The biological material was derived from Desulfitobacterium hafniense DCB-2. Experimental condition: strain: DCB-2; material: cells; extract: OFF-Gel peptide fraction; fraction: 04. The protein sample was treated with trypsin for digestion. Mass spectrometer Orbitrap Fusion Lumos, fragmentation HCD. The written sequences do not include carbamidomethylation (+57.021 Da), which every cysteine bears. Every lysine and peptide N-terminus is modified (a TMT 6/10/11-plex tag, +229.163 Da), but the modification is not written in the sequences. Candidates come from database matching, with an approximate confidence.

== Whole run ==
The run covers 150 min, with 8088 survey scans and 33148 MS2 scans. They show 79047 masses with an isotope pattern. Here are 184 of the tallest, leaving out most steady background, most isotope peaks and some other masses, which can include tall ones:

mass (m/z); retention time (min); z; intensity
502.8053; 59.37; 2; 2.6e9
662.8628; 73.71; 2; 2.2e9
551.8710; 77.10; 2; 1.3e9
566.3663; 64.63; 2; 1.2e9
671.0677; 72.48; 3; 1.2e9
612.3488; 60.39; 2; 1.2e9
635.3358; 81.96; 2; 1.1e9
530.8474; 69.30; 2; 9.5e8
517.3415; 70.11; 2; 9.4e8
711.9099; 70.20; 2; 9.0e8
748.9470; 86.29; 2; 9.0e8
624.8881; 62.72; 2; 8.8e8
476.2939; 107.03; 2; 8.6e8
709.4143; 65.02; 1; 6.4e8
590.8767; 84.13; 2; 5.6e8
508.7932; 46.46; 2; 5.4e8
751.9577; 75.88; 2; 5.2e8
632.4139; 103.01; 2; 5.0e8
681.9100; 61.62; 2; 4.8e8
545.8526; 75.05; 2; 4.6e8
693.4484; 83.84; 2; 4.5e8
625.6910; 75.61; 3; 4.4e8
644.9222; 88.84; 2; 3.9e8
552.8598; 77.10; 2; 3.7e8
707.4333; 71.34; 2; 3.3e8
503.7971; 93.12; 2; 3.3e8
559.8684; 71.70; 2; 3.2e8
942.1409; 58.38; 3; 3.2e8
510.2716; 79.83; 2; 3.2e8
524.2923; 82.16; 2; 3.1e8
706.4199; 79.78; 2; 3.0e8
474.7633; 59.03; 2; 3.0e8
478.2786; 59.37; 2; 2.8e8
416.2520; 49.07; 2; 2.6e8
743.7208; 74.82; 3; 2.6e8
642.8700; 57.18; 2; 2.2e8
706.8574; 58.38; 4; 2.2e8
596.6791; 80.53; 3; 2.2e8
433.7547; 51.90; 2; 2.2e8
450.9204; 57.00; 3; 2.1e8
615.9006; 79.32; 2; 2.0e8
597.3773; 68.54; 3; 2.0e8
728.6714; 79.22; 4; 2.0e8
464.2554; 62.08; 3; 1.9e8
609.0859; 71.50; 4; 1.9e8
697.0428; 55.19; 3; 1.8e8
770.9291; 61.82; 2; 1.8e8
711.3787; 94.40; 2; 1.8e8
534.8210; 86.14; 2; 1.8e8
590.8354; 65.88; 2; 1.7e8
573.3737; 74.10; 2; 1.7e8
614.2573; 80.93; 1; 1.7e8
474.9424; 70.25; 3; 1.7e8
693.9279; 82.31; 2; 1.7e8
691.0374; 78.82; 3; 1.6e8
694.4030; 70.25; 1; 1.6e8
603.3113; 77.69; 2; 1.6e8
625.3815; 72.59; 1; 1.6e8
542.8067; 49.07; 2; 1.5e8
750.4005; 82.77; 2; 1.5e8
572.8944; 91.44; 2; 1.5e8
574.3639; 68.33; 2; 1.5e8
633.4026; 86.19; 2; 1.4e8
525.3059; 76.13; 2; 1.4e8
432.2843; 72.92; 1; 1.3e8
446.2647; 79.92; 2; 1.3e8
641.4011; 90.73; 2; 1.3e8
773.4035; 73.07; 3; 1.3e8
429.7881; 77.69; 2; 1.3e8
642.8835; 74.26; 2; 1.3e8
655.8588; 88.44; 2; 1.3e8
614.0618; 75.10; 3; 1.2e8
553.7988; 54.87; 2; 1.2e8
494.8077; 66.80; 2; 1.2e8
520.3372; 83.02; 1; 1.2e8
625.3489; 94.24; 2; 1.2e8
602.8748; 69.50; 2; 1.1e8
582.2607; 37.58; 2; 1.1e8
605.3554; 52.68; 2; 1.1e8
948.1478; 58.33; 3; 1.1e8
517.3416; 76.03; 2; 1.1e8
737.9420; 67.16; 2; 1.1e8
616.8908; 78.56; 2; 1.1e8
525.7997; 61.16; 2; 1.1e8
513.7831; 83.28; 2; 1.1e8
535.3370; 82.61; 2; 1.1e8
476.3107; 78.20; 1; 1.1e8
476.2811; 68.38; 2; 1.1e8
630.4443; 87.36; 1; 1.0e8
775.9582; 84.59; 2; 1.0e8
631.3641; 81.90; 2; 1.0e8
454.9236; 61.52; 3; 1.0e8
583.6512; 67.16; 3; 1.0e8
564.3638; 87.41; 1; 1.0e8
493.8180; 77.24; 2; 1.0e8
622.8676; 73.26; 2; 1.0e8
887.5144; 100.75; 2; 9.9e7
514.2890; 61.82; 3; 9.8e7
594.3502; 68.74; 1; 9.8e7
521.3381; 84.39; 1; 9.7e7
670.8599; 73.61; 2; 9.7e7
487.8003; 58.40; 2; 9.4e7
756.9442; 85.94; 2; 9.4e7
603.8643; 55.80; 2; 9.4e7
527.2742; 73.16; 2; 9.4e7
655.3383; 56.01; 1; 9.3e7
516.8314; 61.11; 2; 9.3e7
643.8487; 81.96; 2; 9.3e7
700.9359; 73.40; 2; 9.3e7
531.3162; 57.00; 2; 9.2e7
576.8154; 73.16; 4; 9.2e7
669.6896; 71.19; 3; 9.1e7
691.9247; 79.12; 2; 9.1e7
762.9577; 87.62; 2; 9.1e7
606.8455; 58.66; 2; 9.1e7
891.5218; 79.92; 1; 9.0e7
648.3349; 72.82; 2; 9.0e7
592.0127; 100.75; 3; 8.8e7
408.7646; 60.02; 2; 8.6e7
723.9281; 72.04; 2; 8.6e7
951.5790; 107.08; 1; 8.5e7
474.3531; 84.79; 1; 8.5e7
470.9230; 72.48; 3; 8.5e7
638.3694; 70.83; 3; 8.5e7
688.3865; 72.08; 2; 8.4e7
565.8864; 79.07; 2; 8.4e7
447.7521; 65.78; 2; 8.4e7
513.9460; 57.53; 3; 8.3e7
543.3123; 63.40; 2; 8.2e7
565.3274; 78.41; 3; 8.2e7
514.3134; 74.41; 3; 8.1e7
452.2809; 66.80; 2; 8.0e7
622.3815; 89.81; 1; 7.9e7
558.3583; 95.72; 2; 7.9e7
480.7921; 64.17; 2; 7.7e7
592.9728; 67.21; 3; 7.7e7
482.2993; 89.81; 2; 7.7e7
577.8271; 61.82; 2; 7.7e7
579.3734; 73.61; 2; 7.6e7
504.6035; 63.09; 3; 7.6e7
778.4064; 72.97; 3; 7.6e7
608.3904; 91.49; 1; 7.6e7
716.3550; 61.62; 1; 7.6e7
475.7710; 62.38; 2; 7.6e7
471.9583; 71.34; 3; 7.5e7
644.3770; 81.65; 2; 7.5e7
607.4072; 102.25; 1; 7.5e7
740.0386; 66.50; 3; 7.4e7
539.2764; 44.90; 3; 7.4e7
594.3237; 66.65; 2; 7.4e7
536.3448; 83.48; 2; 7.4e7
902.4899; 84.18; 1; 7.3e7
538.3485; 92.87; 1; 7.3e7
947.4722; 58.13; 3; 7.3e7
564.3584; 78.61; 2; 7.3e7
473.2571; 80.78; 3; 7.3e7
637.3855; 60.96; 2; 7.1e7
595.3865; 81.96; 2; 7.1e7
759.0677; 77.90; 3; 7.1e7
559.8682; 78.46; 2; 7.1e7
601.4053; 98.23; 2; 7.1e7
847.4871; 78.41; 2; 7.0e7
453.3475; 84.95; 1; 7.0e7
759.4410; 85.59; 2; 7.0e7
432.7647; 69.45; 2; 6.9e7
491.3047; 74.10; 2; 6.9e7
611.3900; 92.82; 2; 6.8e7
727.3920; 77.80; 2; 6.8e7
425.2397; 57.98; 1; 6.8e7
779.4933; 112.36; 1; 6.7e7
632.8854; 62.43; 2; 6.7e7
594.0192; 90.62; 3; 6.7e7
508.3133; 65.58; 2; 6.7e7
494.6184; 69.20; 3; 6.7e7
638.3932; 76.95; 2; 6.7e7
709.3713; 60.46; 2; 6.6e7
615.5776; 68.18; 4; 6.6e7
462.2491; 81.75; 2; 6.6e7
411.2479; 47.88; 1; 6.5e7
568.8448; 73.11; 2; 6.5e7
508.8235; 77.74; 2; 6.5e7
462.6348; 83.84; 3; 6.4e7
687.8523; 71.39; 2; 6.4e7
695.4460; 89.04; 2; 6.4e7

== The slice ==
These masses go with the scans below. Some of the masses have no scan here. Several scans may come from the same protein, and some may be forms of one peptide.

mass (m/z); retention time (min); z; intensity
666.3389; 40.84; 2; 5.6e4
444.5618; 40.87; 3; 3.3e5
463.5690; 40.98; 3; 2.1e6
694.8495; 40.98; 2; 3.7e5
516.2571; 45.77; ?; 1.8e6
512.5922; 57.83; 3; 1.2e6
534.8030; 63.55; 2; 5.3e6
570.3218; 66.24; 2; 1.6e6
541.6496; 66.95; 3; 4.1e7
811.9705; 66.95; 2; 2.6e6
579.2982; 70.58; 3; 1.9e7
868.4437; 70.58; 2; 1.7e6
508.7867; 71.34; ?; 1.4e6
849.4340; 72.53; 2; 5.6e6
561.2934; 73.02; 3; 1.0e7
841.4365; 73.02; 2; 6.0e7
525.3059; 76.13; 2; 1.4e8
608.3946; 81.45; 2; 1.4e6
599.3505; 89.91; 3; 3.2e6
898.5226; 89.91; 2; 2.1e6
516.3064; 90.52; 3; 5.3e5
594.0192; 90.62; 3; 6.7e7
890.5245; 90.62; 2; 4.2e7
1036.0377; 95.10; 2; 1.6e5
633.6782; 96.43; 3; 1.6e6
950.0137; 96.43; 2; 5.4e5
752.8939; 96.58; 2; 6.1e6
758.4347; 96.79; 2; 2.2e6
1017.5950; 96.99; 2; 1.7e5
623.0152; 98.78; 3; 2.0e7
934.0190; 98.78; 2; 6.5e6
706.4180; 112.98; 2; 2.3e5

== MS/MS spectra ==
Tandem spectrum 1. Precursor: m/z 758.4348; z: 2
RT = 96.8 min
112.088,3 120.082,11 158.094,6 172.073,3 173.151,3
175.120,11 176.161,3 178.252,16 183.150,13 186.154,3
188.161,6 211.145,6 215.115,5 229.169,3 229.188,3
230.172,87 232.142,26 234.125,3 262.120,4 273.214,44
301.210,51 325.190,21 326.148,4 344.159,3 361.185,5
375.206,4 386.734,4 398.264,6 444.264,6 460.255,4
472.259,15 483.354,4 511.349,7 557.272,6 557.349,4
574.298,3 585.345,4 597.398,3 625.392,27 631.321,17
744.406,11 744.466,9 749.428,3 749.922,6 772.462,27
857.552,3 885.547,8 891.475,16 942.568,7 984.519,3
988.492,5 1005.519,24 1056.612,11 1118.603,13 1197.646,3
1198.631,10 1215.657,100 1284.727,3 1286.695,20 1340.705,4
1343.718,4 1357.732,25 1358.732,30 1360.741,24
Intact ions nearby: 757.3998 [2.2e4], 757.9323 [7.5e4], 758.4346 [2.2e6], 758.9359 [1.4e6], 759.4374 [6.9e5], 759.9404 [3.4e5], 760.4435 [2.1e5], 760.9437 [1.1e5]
Peptide call: APLNFIGNVEGR [confident]
What each peak is: {"112.09": "imm R-NH3", "120.08": "imm F", "158.09": "y_1-NH3", "172.07": "int(GN)", "175.12": "y_1", "183.15": "int(PL-CO)", "211.15": "int(PL)", "215.12": "y_2-NH3", "230.17": "whole tag", "232.14": "y_2", "234.13": "int(NF-CO)", "262.12": "int(NF)", "273.21": "a_1", "301.21": "b_1", "325.19": "int(PLN)", "344.16": "y_3-NH3", "361.19": "y_3", "375.21": "int(LNF)", "398.26": "b_2", "460.26": "y_4", "472.26": "int(PLNF)", "483.35": "a_3", "511.35": "b_3", "557.27": "y_5-NH3", "574.30": "y_5", "585.35": "int(PLNFI)", "597.40": "a_4", "625.39": "b_4", "631.32": "y_6", "744.41": "y_7", "744.47": "a_5", "749.43": "prec-H2O++", "749.92": "prec-NH3++", "772.46": "b_5", "857.55": "a_6", "885.55": "b_6", "891.48": "y_8", "942.57": "b_7", "988.49": "y_9-NH3", "1005.52": "y_9", "1056.61": "b_8", "1118.60": "y_10", "1197.65": "y_11-H2O", "1198.63": "y_11-NH3", "1215.66": "y_11", "1284.73": "b_10"}

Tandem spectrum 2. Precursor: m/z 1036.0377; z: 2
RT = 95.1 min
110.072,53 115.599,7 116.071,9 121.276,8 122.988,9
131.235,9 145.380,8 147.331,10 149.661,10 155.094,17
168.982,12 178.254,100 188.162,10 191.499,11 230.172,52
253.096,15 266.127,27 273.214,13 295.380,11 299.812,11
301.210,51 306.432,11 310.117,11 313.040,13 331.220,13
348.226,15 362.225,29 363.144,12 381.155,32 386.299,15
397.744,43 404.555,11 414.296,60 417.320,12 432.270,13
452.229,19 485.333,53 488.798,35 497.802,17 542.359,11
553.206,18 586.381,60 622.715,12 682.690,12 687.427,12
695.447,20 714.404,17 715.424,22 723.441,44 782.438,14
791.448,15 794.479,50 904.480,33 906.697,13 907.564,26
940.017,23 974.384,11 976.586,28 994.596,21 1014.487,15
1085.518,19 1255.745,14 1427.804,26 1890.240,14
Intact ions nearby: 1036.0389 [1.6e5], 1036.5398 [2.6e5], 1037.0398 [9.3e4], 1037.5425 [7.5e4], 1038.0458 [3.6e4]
Peptide call: ALATHALSIFGDH(ox)QDVM [likely] / ALATHALSIFGDHQDVM(ox) [unlikely]
The doubt is over which residue is modified.
What each peak is, taking the likeliest candidate: {"110.07": "imm H", "230.17": "whole tag", "273.21": "a_1", "301.21": "b_1", "386.30": "a_2", "414.30": "b_2", "485.33": "b_3", "488.80": "b_8-H2O++", "497.80": "b_8++", "586.38": "b_4", "695.45": "a_5", "723.44": "b_5", "794.48": "b_6", "907.56": "b_7", "976.59": "b_8-H2O", "994.60": "b_8"}

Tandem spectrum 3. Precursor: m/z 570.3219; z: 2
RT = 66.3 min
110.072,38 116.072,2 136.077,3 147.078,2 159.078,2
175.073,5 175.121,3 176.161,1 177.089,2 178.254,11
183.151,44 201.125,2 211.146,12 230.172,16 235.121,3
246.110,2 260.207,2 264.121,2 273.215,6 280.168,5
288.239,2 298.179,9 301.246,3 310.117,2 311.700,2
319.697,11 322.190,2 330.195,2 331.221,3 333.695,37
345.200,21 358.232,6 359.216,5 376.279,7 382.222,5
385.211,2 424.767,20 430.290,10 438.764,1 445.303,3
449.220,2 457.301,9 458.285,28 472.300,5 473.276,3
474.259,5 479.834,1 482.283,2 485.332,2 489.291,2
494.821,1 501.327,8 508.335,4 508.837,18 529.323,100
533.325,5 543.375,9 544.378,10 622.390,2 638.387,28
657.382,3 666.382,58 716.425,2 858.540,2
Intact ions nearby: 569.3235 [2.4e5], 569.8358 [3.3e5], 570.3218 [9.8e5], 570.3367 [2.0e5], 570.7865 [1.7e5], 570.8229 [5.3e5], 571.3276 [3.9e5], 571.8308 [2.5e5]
Peptide call: DIAHPISSA [confident]
What each peak is: {"110.07": "imm H", "147.08": "int(SS-CO)", "159.08": "y_2-H2O", "175.07": "int(SS)", "177.09": "y_2", "183.15": "int(PI-CO)", "201.13": "int(IS)", "211.15": "int(PI)", "230.17": "whole tag", "235.12": "int(HP)", "246.11": "y_3-H2O", "264.12": "y_3", "280.17": "int(PIS-H2O)", "298.18": "int(PIS)", "322.19": "int(IAH)", "333.70": "b_4++", "345.20": "b_1", "382.22": "b_5++", "385.21": "int(PISS)", "430.29": "a_2", "438.76": "b_6++", "458.29": "b_2", "473.28": "b_7-H2O++", "474.26": "y_5", "482.28": "b_7++", "501.33": "a_3", "529.32": "b_3", "638.39": "a_4", "666.38": "b_4"}

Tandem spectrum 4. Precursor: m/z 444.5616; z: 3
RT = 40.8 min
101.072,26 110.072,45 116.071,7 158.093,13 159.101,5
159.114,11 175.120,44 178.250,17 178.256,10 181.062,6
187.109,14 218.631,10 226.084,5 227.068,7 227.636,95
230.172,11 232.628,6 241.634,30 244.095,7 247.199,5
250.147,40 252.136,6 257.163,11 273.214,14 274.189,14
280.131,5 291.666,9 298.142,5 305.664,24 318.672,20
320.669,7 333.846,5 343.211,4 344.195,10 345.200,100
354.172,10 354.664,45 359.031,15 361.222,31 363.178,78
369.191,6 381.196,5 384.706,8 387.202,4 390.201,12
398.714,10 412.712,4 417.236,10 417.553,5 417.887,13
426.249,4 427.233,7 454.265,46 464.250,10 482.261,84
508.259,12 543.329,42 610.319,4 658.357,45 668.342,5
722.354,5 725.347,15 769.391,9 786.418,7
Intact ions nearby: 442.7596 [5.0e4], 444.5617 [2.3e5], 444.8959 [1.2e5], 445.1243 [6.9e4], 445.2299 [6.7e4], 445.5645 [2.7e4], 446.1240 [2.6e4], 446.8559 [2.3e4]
Peptide call: DHQDVM(ox)SVR [confident]
What each peak is: {"101.07": "imm Q", "110.07": "imm H", "158.09": "y_1-NH3", "159.11": "int(SV-CO)", "175.12": "y_1", "187.11": "int(SV)", "230.17": "whole tag", "232.63": "b_2-H2O++", "241.63": "b_2++", "244.10": "int(QD)", "257.16": "y_2-NH3", "274.19": "y_2", "305.66": "b_3++", "343.21": "y_3-H2O", "344.20": "y_3-NH3", "345.20": "b_1", "354.17": "b_4-H2O++", "354.66": "b_4-NH3++", "361.22": "y_3", "363.18": "b_4++", "412.71": "b_5++", "454.27": "a_2", "464.25": "b_2-H2O", "482.26": "b_2", "508.26": "y_4", "543.33": "y_5-CH4SO", "610.32": "b_3", "658.36": "y_6-CH4SO", "722.35": "y_6", "725.35": "b_4", "786.42": "y_7-CH4SO"}

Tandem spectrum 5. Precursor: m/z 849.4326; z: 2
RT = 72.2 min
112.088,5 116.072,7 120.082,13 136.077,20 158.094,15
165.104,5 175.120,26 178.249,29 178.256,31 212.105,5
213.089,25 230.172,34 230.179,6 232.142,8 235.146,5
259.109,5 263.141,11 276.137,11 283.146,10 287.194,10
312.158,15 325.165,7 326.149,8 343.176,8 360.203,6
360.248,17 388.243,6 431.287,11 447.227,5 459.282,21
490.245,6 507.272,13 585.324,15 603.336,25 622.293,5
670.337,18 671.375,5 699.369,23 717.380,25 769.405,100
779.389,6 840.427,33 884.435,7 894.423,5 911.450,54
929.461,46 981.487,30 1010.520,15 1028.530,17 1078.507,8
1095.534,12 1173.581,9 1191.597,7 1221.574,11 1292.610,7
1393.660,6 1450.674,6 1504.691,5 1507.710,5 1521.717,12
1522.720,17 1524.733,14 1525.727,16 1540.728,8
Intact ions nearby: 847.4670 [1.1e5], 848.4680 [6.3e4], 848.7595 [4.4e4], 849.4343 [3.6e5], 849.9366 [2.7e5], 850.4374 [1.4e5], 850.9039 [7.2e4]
Peptide call: unassigned

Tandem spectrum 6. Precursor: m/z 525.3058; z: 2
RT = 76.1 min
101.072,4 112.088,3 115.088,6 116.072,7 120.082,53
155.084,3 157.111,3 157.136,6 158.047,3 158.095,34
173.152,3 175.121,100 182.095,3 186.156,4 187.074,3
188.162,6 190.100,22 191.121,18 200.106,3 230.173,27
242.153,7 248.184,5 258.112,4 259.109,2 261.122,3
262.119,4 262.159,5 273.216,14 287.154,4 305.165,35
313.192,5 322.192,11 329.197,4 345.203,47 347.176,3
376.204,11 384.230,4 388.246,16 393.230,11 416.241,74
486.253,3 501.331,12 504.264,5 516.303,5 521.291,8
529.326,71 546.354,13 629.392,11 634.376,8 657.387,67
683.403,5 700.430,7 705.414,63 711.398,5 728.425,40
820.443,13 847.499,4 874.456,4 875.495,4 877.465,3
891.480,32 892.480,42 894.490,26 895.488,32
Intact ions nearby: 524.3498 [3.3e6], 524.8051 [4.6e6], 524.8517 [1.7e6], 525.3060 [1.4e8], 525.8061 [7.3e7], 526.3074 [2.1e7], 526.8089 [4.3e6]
Peptide call: DALQAFR [confident]
What each peak is: {"101.07": "imm Q", "112.09": "imm R-NH3", "120.08": "imm F", "157.11": "y_1-H2O", "158.10": "y_1-NH3", "175.12": "y_1", "200.11": "int(QA)", "230.17": "whole tag", "242.15": "int(LQ)", "305.17": "y_2-NH3", "313.19": "int(ALQ)", "322.19": "y_2", "345.20": "b_1", "347.18": "int(QAF)", "376.20": "y_3-NH3", "384.23": "int(ALQA)", "388.25": "a_2", "393.23": "y_3", "416.24": "b_2", "501.33": "a_3", "504.26": "y_4-NH3", "516.30": "prec-H2O++", "521.29": "y_4", "529.33": "b_3", "629.39": "a_4", "634.38": "y_5", "657.39": "b_4", "700.43": "a_5", "705.41": "y_6", "711.40": "b_5-NH3", "728.43": "b_5", "847.50": "a_6", "875.50": "b_6"}

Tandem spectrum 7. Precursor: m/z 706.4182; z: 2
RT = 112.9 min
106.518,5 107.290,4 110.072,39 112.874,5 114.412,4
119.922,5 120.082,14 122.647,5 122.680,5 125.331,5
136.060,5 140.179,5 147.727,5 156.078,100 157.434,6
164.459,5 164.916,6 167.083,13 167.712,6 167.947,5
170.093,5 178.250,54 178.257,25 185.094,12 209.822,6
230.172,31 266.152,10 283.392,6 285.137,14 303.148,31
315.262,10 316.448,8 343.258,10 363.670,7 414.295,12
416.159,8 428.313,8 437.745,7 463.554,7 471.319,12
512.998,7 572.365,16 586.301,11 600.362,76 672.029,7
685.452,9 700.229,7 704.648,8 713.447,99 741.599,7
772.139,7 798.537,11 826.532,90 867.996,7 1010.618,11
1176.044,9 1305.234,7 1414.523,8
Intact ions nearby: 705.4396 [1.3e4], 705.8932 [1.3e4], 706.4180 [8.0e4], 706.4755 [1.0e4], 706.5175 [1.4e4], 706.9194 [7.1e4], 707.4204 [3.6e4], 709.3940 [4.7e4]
Peptide call: IAGELLPSVFH [confident]
What each peak is: {"110.07": "imm H", "120.08": "imm F", "156.08": "y_1", "167.08": "int(PS-H2O)", "185.09": "int(PS)", "230.17": "whole tag", "285.14": "y_2-H2O", "303.15": "y_2", "315.26": "a_1", "343.26": "b_1", "414.30": "b_2", "471.32": "b_3", "572.37": "a_4", "586.30": "y_5", "600.36": "b_4", "685.45": "a_5", "713.45": "b_5", "798.54": "a_6", "826.53": "b_6", "1010.62": "b_8"}

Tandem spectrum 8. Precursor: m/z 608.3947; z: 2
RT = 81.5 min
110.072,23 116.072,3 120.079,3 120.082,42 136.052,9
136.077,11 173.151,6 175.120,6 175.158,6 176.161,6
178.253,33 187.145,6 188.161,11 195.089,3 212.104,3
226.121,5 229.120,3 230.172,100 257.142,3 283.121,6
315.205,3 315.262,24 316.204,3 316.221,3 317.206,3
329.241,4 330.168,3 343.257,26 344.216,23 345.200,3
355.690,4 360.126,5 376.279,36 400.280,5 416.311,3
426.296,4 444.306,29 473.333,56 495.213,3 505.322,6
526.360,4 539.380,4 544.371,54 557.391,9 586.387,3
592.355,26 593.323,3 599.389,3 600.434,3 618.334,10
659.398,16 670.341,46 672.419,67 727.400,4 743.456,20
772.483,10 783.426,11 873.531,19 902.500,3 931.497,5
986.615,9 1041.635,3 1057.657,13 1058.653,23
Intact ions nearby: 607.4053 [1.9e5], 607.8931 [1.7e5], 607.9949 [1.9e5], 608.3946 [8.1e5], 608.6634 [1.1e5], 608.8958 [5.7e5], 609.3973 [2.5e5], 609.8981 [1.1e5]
Peptide call: LTIDAPK [confident]
What each peak is: {"229.12": "int(ID)", "230.17": "whole tag", "315.26": "a_1", "330.17": "int(TID)", "343.26": "b_1", "376.28": "y_1", "416.31": "a_2", "426.30": "b_2-H2O", "444.31": "b_2", "473.33": "y_2", "526.36": "y_3-H2O", "539.38": "b_3-H2O", "544.37": "y_3", "557.39": "b_3", "599.39": "prec-H2O++", "659.40": "y_4", "672.42": "b_4", "743.46": "b_5", "772.48": "y_5", "873.53": "y_6"}

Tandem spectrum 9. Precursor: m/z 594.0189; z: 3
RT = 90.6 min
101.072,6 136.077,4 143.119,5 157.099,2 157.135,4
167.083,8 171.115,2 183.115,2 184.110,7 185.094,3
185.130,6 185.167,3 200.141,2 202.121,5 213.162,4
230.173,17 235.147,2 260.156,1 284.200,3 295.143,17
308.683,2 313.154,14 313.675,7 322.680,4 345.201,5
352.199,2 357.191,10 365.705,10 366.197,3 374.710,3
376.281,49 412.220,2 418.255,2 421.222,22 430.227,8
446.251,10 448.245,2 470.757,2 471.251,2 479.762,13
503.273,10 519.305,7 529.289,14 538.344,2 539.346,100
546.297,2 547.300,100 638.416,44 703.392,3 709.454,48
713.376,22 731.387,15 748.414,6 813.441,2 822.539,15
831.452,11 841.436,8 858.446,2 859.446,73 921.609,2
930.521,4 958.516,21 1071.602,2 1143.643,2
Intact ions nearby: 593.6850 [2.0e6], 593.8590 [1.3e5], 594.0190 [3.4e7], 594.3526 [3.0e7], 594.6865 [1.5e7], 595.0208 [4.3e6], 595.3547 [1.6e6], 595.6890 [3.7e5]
Peptide call: DTTPSQVLAVYK [confident]
What each peak is: {"101.07": "imm Q", "136.08": "imm Y", "143.12": "int(AV-CO)", "157.10": "int(PS-CO)", "157.14": "int(LA-CO)", "167.08": "int(PS-H2O)", "171.12": "int(AV)", "185.09": "int(PS)", "185.13": "int(LA)", "185.17": "int(VL-CO)", "213.16": "int(VL)", "230.17": "whole tag", "284.20": "int(VLA)", "295.14": "int(PSQ-H2O)", "313.15": "int(PSQ)", "345.20": "b_1", "376.28": "y_1", "418.26": "a_2", "446.25": "b_2", "519.31": "a_3", "529.29": "b_3-H2O", "539.35": "y_2", "547.30": "b_3", "638.42": "y_3", "703.39": "a_5", "709.45": "y_4", "713.38": "b_5-H2O", "731.39": "b_5", "822.54": "y_5", "831.45": "a_6", "841.44": "b_6-H2O", "859.45": "b_6", "921.61": "y_6", "930.52": "a_7", "958.52": "b_7", "1071.60": "b_8"}

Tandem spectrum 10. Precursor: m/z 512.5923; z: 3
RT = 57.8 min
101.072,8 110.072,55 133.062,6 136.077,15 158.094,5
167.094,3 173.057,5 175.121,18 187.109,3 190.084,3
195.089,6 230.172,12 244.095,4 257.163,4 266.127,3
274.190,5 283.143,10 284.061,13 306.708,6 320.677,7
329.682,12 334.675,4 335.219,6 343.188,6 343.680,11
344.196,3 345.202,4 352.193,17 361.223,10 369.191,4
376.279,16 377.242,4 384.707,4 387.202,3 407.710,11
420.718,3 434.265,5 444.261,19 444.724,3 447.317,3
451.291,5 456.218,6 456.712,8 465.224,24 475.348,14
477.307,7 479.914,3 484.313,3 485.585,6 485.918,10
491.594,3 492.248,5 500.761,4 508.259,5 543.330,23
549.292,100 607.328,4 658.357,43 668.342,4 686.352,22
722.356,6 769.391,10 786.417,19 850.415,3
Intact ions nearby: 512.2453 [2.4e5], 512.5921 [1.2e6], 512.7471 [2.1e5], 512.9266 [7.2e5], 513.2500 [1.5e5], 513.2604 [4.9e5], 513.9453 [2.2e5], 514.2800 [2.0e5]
Against scan 4, the neutral mass is about 204.09 Da heavier. The peaks in common include that scan's y_1, y_2, y_3, y_4 and y_6. Shifted by that mass, divided by the ion's charge: scan 4's b_1 to 549.29 (b_3 here), b_2 to 686.35 (b_4 here), b_2++ to 343.68 (b_4++ here), b_3++ to 407.71 (b_5++ here), b_4++ to 465.22 (b_6++ here).
Peptide call: FGDHQDVM(ox)SVR [confident]
What each peak is: {"101.07": "imm Q", "110.07": "imm H", "158.09": "y_1-NH3", "173.06": "int(GD)", "175.12": "y_1", "187.11": "int(SV)", "230.17": "whole tag", "244.10": "int(QD)", "257.16": "y_2-NH3", "266.13": "int(HQ)", "274.19": "y_2", "334.68": "b_4-H2O++", "343.68": "b_4++", "344.20": "y_3-NH3", "361.22": "y_3", "377.24": "b_1", "407.71": "b_5++", "434.27": "b_2", "444.26": "y_4-CH4SO", "456.22": "b_6-H2O++", "456.71": "b_6-NH3++", "465.22": "b_6++", "508.26": "y_4", "543.33": "y_5-CH4SO", "549.29": "b_3", "607.33": "y_5", "658.36": "a_4", "668.34": "b_4-H2O", "686.35": "b_4", "722.36": "y_6", "786.42": "y_7-CH4SO", "850.42": "y_7"}

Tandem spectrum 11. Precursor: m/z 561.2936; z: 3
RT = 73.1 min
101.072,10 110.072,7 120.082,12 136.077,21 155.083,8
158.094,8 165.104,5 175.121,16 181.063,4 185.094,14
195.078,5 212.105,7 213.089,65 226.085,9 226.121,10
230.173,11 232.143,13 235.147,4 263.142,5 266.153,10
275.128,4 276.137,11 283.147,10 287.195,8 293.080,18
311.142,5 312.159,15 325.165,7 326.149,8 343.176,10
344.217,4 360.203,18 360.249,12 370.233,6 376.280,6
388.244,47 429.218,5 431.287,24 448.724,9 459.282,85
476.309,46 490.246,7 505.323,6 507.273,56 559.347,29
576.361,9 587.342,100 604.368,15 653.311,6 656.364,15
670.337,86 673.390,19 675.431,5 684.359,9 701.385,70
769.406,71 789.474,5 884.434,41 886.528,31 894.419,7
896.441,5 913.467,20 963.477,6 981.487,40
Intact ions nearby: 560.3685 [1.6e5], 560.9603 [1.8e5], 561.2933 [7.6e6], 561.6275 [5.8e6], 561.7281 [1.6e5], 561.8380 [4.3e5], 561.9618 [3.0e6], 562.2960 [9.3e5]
Peptide call: GTAQNPDVYFQGR [confident]
What each peak is: {"101.07": "imm Q", "120.08": "imm F", "136.08": "imm Y", "158.09": "y_1-NH3", "175.12": "y_1", "185.09": "int(PD-CO)", "212.11": "int(NP)", "213.09": "int(PD)", "230.17": "whole tag", "232.14": "y_2", "235.15": "int(VY-CO)", "263.14": "int(VY)", "276.14": "int(FQ)", "283.15": "int(YF-CO)", "287.20": "b_1", "311.14": "int(YF)", "312.16": "int(PDV)", "343.18": "y_3-NH3", "360.20": "y_3", "360.25": "a_2", "370.23": "b_2-H2O", "388.24": "b_2", "431.29": "a_3", "459.28": "b_3", "490.25": "y_4-NH3", "507.27": "y_4", "559.35": "a_4", "587.34": "b_4", "653.31": "y_5-NH3", "670.34": "y_5", "673.39": "a_5", "684.36": "b_5-NH3", "701.39": "b_5", "769.41": "y_6", "884.43": "y_7", "896.44": "b_7-NH3", "913.47": "b_7", "963.48": "y_8-H2O", "981.49": "y_8"}

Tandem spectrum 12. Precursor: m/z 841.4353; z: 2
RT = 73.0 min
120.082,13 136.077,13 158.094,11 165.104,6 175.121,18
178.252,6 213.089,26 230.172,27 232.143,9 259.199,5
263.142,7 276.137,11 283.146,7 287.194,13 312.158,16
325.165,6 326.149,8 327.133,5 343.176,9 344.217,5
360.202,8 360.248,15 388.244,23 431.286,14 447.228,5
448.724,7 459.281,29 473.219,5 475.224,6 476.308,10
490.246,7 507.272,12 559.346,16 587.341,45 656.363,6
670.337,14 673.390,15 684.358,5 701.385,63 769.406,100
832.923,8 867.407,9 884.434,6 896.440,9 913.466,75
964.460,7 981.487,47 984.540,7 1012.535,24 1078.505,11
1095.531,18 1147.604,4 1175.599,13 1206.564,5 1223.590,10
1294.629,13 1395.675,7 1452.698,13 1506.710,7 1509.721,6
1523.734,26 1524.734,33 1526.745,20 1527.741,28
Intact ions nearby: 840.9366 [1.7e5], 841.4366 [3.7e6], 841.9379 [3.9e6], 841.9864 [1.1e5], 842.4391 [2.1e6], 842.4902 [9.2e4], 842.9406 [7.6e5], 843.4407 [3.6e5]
Same neutral mass as scan 11, at another charge and at about the same time. Recurring here: that scan's y_1, y_2, y_3, y_4, y_5, y_6, y_7 and y_8.
Peptide call: GTAQNPDVYFQGR [confident]
What each peak is: {"120.08": "imm F", "136.08": "imm Y", "158.09": "y_1-NH3", "175.12": "y_1", "213.09": "int(PD)", "230.17": "whole tag", "232.14": "y_2", "259.20": "a_1", "263.14": "int(VY)", "276.14": "int(FQ)", "287.19": "b_1", "312.16": "int(PDV)", "327.13": "int(NPD)", "343.18": "y_3-NH3", "360.20": "y_3", "360.25": "a_2", "388.24": "b_2", "431.29": "a_3", "459.28": "b_3", "475.22": "int(PDVY)", "490.25": "y_4-NH3", "507.27": "y_4", "559.35": "a_4", "587.34": "b_4", "670.34": "y_5", "673.39": "a_5", "684.36": "b_5-NH3", "701.39": "b_5", "769.41": "y_6", "832.92": "prec-NH3++", "867.41": "y_7-NH3", "884.43": "y_7", "896.44": "b_7-NH3", "913.47": "b_7", "964.46": "y_8-NH3", "981.49": "y_8", "984.54": "a_8", "1012.54": "b_8", "1078.51": "y_9-NH3", "1095.53": "y_9", "1147.60": "a_9", "1175.60": "b_9", "1206.56": "y_10-NH3", "1223.59": "y_10", "1294.63": "y_11", "1395.68": "y_12"}

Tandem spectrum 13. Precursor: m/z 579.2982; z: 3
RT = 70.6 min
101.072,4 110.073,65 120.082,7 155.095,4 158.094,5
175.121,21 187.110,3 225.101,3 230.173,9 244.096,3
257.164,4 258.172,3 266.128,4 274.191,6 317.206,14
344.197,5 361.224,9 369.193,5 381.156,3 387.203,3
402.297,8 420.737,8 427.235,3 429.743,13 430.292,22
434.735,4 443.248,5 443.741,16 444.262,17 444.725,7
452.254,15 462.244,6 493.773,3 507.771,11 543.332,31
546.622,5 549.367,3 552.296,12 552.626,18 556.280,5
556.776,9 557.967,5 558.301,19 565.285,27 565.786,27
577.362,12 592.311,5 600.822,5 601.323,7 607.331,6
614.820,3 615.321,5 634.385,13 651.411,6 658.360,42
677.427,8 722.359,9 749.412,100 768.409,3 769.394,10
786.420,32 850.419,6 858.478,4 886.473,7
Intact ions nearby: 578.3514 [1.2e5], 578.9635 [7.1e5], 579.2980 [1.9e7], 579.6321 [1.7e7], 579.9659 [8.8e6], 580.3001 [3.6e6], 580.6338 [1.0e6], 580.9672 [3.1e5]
Compared with scan 10, the neutral mass is about 200.12 Da heavier. The peaks in common include that scan's y_1, y_2, y_3, y_5, y_6 and y_7. Moved by the same mass, divided by the ion's charge: that scan's b_1 to 577.36 (b_3 here), b_2 to 634.39 (b_4 here), b_3 to 749.41 (b_5 here), b_4 to 886.47 (b_6 here), b_4++ to 443.74 (b_6++ here).
Peptide call: SIFGDHQDVM(ox)SVR [confident]
What each peak is: {"101.07": "imm Q", "110.07": "imm H", "120.08": "imm F", "158.09": "y_1-NH3", "175.12": "y_1", "187.11": "int(SV)", "230.17": "whole tag", "244.10": "int(QD)", "257.16": "y_2-NH3", "266.13": "int(HQ)", "274.19": "y_2", "317.21": "b_1", "344.20": "y_3-NH3", "361.22": "y_3", "381.16": "int(DHQ)", "402.30": "a_2", "430.29": "b_2", "434.74": "b_6-H2O++", "443.74": "b_6++", "444.26": "y_4-CH4SO", "507.77": "b_7++", "543.33": "y_5-CH4SO", "549.37": "a_3", "556.28": "b_8-H2O++", "556.78": "b_8-NH3++", "557.97": "prec-CH4SO+++", "565.29": "b_8++", "565.79": "b_8++ isotope", "577.36": "b_3", "607.33": "y_5", "614.82": "b_9++", "615.32": "b_9++ isotope", "634.39": "b_4", "658.36": "y_6-CH4SO", "722.36": "y_6", "749.41": "b_5", "786.42": "y_7-CH4SO", "850.42": "y_7", "858.48": "a_6", "886.47": "b_6"}

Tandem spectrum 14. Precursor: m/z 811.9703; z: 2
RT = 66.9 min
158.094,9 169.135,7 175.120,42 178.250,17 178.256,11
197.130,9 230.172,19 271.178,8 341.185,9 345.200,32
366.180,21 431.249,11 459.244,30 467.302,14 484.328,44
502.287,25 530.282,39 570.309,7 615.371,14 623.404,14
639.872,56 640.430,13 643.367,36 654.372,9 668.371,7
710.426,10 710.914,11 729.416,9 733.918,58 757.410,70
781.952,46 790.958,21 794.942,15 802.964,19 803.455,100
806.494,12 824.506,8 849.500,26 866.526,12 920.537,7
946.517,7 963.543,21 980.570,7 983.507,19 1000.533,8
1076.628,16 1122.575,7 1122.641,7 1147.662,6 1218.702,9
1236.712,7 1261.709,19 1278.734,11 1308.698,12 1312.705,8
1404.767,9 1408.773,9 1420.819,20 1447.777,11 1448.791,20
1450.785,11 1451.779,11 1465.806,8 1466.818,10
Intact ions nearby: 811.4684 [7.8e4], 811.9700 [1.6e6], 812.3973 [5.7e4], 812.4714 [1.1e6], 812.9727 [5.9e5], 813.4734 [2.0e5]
Peptide call: DNALNPERPVLR [confident]
What each peak is: {"158.09": "y_1-NH3", "169.14": "int(PV-CO)", "175.12": "y_1", "197.13": "int(PV)", "230.17": "whole tag", "271.18": "y_2-NH3", "345.20": "b_1", "431.25": "a_2", "459.24": "b_2", "467.30": "y_4-NH3", "484.33": "y_4", "502.29": "a_3", "530.28": "b_3", "570.31": "b_8++", "615.37": "a_4", "623.40": "y_5-NH3", "639.87": "y_11++", "640.43": "y_5", "643.37": "b_4", "668.37": "b_10++", "729.42": "a_5", "757.41": "b_5", "802.96": "prec-H2O++", "803.46": "prec-NH3++", "849.50": "y_7-NH3", "866.53": "y_7", "963.54": "y_8-NH3", "980.57": "y_8", "983.51": "b_7", "1076.63": "y_9-NH3", "1122.58": "b_8-NH3", "1147.66": "y_10-NH3", "1261.71": "y_11-NH3", "1278.73": "y_11"}

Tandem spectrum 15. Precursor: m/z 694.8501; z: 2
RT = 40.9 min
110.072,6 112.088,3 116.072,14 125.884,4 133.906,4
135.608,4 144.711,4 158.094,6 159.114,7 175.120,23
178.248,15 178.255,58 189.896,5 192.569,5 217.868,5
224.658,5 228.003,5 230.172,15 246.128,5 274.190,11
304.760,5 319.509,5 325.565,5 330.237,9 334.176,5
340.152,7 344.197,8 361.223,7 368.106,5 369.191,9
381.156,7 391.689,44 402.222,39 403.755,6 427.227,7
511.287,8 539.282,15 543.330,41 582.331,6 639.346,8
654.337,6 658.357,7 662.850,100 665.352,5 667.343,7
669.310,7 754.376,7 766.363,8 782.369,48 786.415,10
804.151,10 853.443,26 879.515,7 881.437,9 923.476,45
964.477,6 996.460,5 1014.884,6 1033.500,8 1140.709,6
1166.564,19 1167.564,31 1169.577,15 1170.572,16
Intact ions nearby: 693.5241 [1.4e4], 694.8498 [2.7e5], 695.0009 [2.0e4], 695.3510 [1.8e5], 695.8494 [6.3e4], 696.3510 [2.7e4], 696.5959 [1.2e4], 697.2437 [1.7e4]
Against scan 4, this peptide measures about 57.02 Da heavier. Shared peaks include that scan's y_1, y_2 and y_3. Shifted by that mass, divided by the ion's charge: that scan's b_1 to 402.22 (b_2 here), b_2 to 539.28 (b_3 here), b_3 to 667.34 (b_4 here), b_4 to 782.37 (b_5 here), b_4++ to 391.69 (b_5++ here).
Peptide call: GDHQDVM(ox)SVR [confident]
What each peak is: {"110.07": "imm H", "112.09": "imm R-NH3", "158.09": "y_1-NH3", "175.12": "y_1", "230.17": "whole tag", "274.19": "y_2", "344.20": "y_3-NH3", "361.22": "y_3", "381.16": "int(DHQ)", "391.69": "b_5++", "402.22": "b_2", "511.29": "a_3", "539.28": "b_3", "543.33": "y_5-CH4SO", "639.35": "a_4", "658.36": "y_6-CH4SO", "662.85": "prec-CH4SO++", "667.34": "b_4", "754.38": "a_5", "782.37": "b_5", "786.42": "y_7-CH4SO", "853.44": "a_6", "881.44": "b_6", "923.48": "y_8-CH4SO", "964.48": "b_7-CH4SO"}

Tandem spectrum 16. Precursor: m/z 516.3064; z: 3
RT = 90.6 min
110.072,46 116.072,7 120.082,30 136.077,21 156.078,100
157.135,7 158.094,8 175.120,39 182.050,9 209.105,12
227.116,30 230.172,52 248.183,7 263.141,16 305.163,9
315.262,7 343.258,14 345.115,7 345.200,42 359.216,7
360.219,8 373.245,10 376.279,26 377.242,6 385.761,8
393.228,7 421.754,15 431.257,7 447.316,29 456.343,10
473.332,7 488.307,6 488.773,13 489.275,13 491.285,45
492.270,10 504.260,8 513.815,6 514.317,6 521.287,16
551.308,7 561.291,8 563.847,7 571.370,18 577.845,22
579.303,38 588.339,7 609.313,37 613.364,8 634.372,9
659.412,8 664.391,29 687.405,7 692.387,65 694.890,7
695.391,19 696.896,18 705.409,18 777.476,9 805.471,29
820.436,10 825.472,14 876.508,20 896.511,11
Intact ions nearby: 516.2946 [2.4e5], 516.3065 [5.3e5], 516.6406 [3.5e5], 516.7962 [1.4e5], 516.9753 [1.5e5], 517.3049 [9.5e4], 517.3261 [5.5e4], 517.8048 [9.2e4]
Relative to scan 6, this peptide measures about 497.30 Da heavier. Shared peaks include scan 6's y_1, y_3, y_4, y_5 and y_6.
Peptide call: LLDRDALQAFR [confident]
What each peak is: {"120.08": "imm F", "158.09": "y_1-NH3", "175.12": "y_1", "230.17": "whole tag", "305.16": "y_2-NH3", "315.26": "a_1", "343.26": "b_1", "393.23": "y_3", "421.75": "b_5++", "456.34": "b_2", "488.77": "y_8++", "489.28": "y_8++ isotope", "504.26": "y_4-NH3", "513.82": "b_7++", "514.32": "b_7++ isotope", "521.29": "y_4", "571.37": "b_3", "577.85": "b_8++", "613.36": "b_9++", "634.37": "y_5", "705.41": "y_6", "820.44": "y_7", "825.47": "b_5-NH3", "896.51": "b_6-NH3"}

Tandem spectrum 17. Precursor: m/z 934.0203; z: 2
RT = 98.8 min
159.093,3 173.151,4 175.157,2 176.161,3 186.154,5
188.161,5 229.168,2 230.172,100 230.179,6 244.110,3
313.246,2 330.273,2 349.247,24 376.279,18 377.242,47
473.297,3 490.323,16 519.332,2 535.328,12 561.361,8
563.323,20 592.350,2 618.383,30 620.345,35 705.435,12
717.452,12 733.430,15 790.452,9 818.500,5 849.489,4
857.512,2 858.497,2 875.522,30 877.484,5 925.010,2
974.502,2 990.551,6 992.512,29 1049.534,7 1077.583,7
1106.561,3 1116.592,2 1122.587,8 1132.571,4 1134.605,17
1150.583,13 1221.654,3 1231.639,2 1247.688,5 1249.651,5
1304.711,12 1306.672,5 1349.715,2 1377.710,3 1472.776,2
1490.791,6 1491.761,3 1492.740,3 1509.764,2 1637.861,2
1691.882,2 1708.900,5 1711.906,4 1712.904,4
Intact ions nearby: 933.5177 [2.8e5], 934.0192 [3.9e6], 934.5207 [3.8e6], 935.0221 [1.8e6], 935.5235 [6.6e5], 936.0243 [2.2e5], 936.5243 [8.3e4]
Peptide call: FWGLGSDGTVGANK [confident]
What each peak is: {"159.09": "imm W", "230.17": "whole tag", "244.11": "int(WG)", "349.25": "a_1", "376.28": "y_1", "377.24": "b_1", "473.30": "y_2-NH3", "490.32": "y_2", "535.33": "a_2", "561.36": "y_3", "563.32": "b_2", "592.35": "a_3", "618.38": "y_4", "620.35": "b_3", "705.44": "a_4", "717.45": "y_5", "733.43": "b_4", "790.45": "b_5", "818.50": "y_6", "849.49": "a_6", "857.51": "y_7-H2O", "858.50": "y_7-NH3", "875.52": "y_7", "877.48": "b_6", "925.01": "prec-H2O++", "974.50": "b_7-H2O", "990.55": "y_8", "992.51": "b_7", "1049.53": "b_8", "1077.58": "y_9", "1116.59": "y_10-H2O", "1122.59": "a_9", "1132.57": "b_9-H2O", "1134.61": "y_10", "1150.58": "b_9", "1221.65": "a_10", "1231.64": "b_10-H2O", "1247.69": "y_11", "1249.65": "b_10", "1304.71": "y_12", "1306.67": "b_11", "1349.72": "a_12", "1377.71": "b_12", "1472.78": "y_13-H2O", "1490.79": "y_13", "1491.76": "b_13"}

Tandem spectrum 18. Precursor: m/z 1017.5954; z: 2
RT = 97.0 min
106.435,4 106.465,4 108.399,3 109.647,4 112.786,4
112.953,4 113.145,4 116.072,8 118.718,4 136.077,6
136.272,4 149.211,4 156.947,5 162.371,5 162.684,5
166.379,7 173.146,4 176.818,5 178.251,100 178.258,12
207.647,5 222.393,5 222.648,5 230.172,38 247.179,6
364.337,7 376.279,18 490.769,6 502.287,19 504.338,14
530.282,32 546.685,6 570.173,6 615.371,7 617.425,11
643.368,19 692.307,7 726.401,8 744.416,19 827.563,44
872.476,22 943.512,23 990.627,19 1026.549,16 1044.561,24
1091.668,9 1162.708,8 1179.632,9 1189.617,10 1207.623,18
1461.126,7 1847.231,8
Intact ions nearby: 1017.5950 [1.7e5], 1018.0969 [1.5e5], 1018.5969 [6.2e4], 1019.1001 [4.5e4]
Peptide call: GNELTQATYPLLQK [confident]
What each peak is: {"136.08": "imm Y", "230.17": "whole tag", "376.28": "y_1", "502.29": "a_3", "504.34": "y_2", "530.28": "b_3", "615.37": "a_4", "617.43": "y_3", "643.37": "b_4", "726.40": "b_5-H2O", "744.42": "b_5", "827.56": "y_5", "872.48": "b_6", "943.51": "b_7", "990.63": "y_6", "1026.55": "b_8-H2O", "1044.56": "b_8", "1091.67": "y_7", "1162.71": "y_8", "1179.63": "a_9", "1189.62": "b_9-H2O", "1207.62": "b_9"}

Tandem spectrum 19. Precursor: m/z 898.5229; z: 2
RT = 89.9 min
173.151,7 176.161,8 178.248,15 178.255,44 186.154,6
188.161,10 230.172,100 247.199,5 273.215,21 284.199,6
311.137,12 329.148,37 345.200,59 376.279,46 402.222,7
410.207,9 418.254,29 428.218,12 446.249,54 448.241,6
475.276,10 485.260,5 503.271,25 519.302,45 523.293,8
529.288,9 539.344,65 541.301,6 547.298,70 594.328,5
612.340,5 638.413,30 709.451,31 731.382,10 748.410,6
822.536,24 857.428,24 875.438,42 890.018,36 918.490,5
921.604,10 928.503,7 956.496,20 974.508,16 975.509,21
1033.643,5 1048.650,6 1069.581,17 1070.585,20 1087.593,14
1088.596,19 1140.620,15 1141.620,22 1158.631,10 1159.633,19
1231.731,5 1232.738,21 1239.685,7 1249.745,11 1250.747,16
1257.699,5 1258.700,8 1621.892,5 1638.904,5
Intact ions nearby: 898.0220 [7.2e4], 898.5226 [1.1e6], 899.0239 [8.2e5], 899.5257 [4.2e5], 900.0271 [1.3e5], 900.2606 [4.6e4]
Peptide call: DTTP(ox)SQVLAVYK [unlikely]
What each peak is: {"230.17": "whole tag", "284.20": "int(VLA)", "311.14": "int(P(ox)SQ-H2O)", "329.15": "int(P(ox)SQ)", "345.20": "b_1", "376.28": "y_1", "418.25": "a_2", "428.22": "int(P(ox)SQV)", "446.25": "b_2", "519.30": "a_3", "529.29": "b_3-H2O", "539.34": "y_2", "541.30": "int(P(ox)SQVL)", "547.30": "b_3", "612.34": "int(P(ox)SQVLA)", "638.41": "y_3", "709.45": "y_4", "822.54": "y_5", "857.43": "b_6-H2O", "875.44": "b_6", "921.60": "y_6", "956.50": "b_7-H2O", "974.51": "b_7", "1069.58": "b_8-H2O", "1070.59": "b_8-H2O isotope", "1087.59": "b_8", "1088.60": "b_8 isotope", "1140.62": "b_9-H2O", "1158.63": "b_9", "1231.73": "y_9-H2O", "1239.69": "b_10-H2O", "1249.75": "y_9", "1250.75": "y_9 isotope", "1257.70": "b_10"}

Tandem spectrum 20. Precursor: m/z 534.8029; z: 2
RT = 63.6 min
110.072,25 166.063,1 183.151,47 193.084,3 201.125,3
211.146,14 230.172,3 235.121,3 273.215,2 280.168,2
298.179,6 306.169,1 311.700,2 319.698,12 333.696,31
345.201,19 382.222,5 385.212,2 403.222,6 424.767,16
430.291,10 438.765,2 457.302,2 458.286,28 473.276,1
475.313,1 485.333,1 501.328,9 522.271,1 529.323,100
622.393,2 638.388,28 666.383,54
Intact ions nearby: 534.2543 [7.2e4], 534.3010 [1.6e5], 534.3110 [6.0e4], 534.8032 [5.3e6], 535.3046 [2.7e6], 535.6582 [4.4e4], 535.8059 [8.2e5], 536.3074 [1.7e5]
Compared with scan 3, this peptide measures about 71.04 Da lighter. The peaks in common include scan 3's b_1, b_2, b_3, b_4, b_4++, b_5++ and b_6++. Moved by the same mass: that scan's y_3 to 193.08 (y_2 here), y_5 to 403.22 (y_4 here).
Peptide call: DIAHPISS [confident]
What each peak is: {"110.07": "imm H", "183.15": "int(PI-CO)", "193.08": "y_2", "201.13": "int(IS)", "211.15": "int(PI)", "230.17": "whole tag", "235.12": "int(HP)", "280.17": "int(PIS-H2O)", "298.18": "int(PIS)", "306.17": "y_3", "333.70": "b_4++", "345.20": "b_1", "382.22": "b_5++", "385.21": "y_4-H2O", "403.22": "y_4", "430.29": "a_2", "438.77": "b_6++", "458.29": "b_2", "473.28": "b_7-H2O++", "501.33": "a_3", "522.27": "y_5-H2O", "529.32": "b_3", "638.39": "a_4", "666.38": "b_4"}

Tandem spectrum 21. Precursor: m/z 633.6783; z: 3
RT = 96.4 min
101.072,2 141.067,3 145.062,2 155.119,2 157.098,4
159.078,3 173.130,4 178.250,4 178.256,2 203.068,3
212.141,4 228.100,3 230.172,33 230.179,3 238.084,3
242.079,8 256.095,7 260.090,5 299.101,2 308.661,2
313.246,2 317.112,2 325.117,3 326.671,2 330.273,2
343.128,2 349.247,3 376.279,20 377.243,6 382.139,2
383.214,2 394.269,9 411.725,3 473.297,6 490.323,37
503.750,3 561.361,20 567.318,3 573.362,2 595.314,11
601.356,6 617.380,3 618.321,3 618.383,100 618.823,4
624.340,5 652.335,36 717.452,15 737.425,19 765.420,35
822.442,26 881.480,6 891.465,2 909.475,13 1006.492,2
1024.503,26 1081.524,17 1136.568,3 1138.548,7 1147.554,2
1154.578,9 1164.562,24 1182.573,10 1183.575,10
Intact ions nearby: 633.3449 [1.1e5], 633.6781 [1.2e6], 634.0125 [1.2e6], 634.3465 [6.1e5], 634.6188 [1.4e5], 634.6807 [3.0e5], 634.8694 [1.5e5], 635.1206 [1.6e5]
Relative to scan 17, the neutral mass is about 31.99 Da heavier. The peaks in common include that scan's b_1, y_1, y_2, y_3, y_4 and y_5. Moved by the same mass: scan 17's b_2 to 595.31, b_3 to 652.34, b_4 to 765.42, b_5 to 822.44, b_6 to 909.48.
Peptide call: FW(diox)GLGSDGTVGANK [probable]
What each peak is: {"141.07": "int(GT-H2O)", "145.06": "int(GS)", "157.10": "int(VG)", "159.08": "int(GT)", "203.07": "int(SD)", "230.17": "whole tag", "242.08": "int(GSD-H2O)", "260.09": "int(GSD)", "317.11": "int(GSDG)", "349.25": "a_1", "376.28": "y_1", "377.24": "b_1", "473.30": "y_2-NH3", "490.32": "y_2", "561.36": "y_3", "567.32": "a_2", "595.31": "b_2", "601.36": "y_4-NH3", "618.38": "y_4", "652.34": "b_3", "717.45": "y_5", "737.43": "a_4", "765.42": "b_4", "822.44": "b_5", "881.48": "a_6", "891.47": "b_6-H2O", "909.48": "b_6", "1006.49": "b_7-H2O", "1024.50": "b_7", "1081.52": "b_8", "1154.58": "a_9", "1164.56": "b_9-H2O", "1182.57": "b_9", "1183.58": "b_9 isotope"}

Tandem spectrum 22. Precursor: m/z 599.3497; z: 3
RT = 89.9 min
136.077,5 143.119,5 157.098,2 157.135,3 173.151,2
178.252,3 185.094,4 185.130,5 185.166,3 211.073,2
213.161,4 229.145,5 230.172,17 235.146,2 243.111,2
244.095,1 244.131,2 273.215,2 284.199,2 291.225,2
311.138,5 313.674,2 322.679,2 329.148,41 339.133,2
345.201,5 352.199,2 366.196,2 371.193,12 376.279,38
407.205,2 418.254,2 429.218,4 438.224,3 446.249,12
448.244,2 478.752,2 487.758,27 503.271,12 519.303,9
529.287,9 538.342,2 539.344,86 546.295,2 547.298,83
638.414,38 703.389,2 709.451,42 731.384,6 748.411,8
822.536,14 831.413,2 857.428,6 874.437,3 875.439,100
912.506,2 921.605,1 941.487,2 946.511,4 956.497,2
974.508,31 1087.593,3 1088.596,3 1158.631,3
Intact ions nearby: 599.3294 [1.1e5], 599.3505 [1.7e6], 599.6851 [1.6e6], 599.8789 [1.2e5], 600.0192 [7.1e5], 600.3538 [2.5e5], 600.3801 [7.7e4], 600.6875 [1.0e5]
Peptide call: no confident match

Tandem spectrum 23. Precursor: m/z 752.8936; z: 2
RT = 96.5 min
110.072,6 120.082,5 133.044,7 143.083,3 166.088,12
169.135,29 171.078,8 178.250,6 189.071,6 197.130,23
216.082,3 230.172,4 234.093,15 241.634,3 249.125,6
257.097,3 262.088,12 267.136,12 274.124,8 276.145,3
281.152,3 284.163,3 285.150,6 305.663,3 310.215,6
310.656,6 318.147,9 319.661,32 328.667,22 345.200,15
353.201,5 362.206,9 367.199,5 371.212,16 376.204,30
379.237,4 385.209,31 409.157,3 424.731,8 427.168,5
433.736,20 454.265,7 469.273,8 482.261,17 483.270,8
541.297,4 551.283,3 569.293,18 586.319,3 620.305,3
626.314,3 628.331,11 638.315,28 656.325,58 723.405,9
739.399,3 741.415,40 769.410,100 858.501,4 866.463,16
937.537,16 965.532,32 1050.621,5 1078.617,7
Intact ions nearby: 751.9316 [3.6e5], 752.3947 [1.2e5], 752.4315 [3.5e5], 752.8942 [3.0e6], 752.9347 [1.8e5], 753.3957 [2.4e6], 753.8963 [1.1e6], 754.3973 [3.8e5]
Peptide call: DHSSLPVICTF [confident]
What each peak is: {"110.07": "imm H", "120.08": "imm F", "133.04": "imm C(cam)", "166.09": "y_1", "169.14": "int(PV-CO)", "197.13": "int(PV)", "230.17": "whole tag", "234.09": "int(CT-CO)", "249.13": "y_2-H2O", "262.09": "int(CT)", "267.14": "y_2", "274.12": "int(IC)", "310.22": "int(LPV)", "345.20": "b_1", "376.20": "b_5-H2O++", "385.21": "b_5++", "409.16": "y_3-H2O", "424.73": "b_6-H2O++", "427.17": "y_3", "433.74": "b_6++", "454.27": "a_2", "482.26": "b_2", "483.27": "b_7++", "541.30": "a_3", "551.28": "b_3-H2O", "569.29": "b_3", "628.33": "a_4", "638.32": "b_4-H2O", "656.33": "b_4", "741.42": "a_5", "769.41": "b_5", "866.46": "b_6", "937.54": "a_7", "965.53": "b_7", "1050.62": "a_8", "1078.62": "b_8"}

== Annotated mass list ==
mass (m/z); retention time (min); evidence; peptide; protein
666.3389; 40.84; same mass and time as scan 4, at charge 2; DHQDVM(ox)SVR; Pyruvate:ferredoxin oxidoreductase (B8FY18)
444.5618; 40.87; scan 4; DHQDVM(ox)SVR; Pyruvate:ferredoxin oxidoreductase (B8FY18)
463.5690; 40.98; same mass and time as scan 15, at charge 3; GDHQDVM(ox)SVR; Pyruvate:ferredoxin oxidoreductase (B8FY18)
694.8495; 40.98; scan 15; GDHQDVM(ox)SVR; Pyruvate:ferredoxin oxidoreductase (B8FY18)
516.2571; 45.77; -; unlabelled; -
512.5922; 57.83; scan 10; FGDHQDVM(ox)SVR; Pyruvate:ferredoxin oxidoreductase (B8FY18)
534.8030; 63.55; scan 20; DIAHPISS; spoVG
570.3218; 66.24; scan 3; DIAHPISSA; spoVG
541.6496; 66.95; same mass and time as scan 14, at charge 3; DNALNPERPVLR; Pyruvate:ferredoxin oxidoreductase (B8FY18)
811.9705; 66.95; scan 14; DNALNPERPVLR; Pyruvate:ferredoxin oxidoreductase (B8FY18)
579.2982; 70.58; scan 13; SIFGDHQDVM(ox)SVR; Pyruvate:ferredoxin oxidoreductase (B8FY18)
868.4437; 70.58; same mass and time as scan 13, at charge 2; SIFGDHQDVM(ox)SVR; Pyruvate:ferredoxin oxidoreductase (B8FY18)
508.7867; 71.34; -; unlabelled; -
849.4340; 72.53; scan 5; unlabelled; -
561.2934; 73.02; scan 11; GTAQNPDVYFQGR; Pyruvate:ferredoxin oxidoreductase (B8FY18)
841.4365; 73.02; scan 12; GTAQNPDVYFQGR; Pyruvate:ferredoxin oxidoreductase (B8FY18)
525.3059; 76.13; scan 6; DALQAFR; Pyruvate:ferredoxin oxidoreductase (B8FY18)
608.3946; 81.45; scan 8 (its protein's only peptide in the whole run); LTIDAPK; csrA (rests on one peptide)
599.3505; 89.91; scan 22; unlabelled; -
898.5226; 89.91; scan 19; DTTP(ox)SQVLAVYK (only a guess); Pyruvate:ferredoxin oxidoreductase (B8FY18), if the peptide is right
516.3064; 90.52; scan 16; LLDRDALQAFR; Pyruvate:ferredoxin oxidoreductase (B8FY18)
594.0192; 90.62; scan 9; DTTPSQVLAVYK; Pyruvate:ferredoxin oxidoreductase (B8FY18)
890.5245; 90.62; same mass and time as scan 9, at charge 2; DTTPSQVLAVYK; Pyruvate:ferredoxin oxidoreductase (B8FY18)
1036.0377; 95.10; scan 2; ALATHALSIFGDH(ox)QDVM (site uncertain); Pyruvate:ferredoxin oxidoreductase (B8FY18)
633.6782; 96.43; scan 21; FW(diox)GLGSDGTVGANK; Pyruvate:ferredoxin oxidoreductase (B8FY18)
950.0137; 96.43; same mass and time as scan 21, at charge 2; FW(diox)GLGSDGTVGANK; Pyruvate:ferredoxin oxidoreductase (B8FY18)
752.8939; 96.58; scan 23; DHSSLPVICTF; Homocysteine S-methyltransferase (B8FX16)
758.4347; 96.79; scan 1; APLNFIGNVEGR; plsX
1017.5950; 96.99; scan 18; GNELTQATYPLLQK; plsX
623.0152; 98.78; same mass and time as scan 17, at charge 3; FWGLGSDGTVGANK; Pyruvate:ferredoxin oxidoreductase (B8FY18)
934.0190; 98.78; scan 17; FWGLGSDGTVGANK; Pyruvate:ferredoxin oxidoreductase (B8FY18)
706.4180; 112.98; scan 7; IAGELLPSVFH; Pyruvate:ferredoxin oxidoreductase (B8FY18)

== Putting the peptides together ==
- Scans 1 and 18: 2 peptides of Phosphate acyltransferase (plsX, B8FRS7). These scans cover residues 185-210 of its 334 residues.
- Scans 2, 4, 6, 7, 9, 10, 11, 12, 13, 14, 15, 16, 17 and 21: 12 peptides of Pyruvate:ferredoxin oxidoreductase (Dhaf_0054, B8FY18). These scans cover residues 99-109, 114-133, 193-228, 367-378 and 420-433 of its 1176 residues. Scan 19 may belong here too.
- Scans 3 and 20: 2 peptides of Putative septation protein SpoVG (spoVG, B8FY54). These scans cover residues 59-67 of its 84 residues.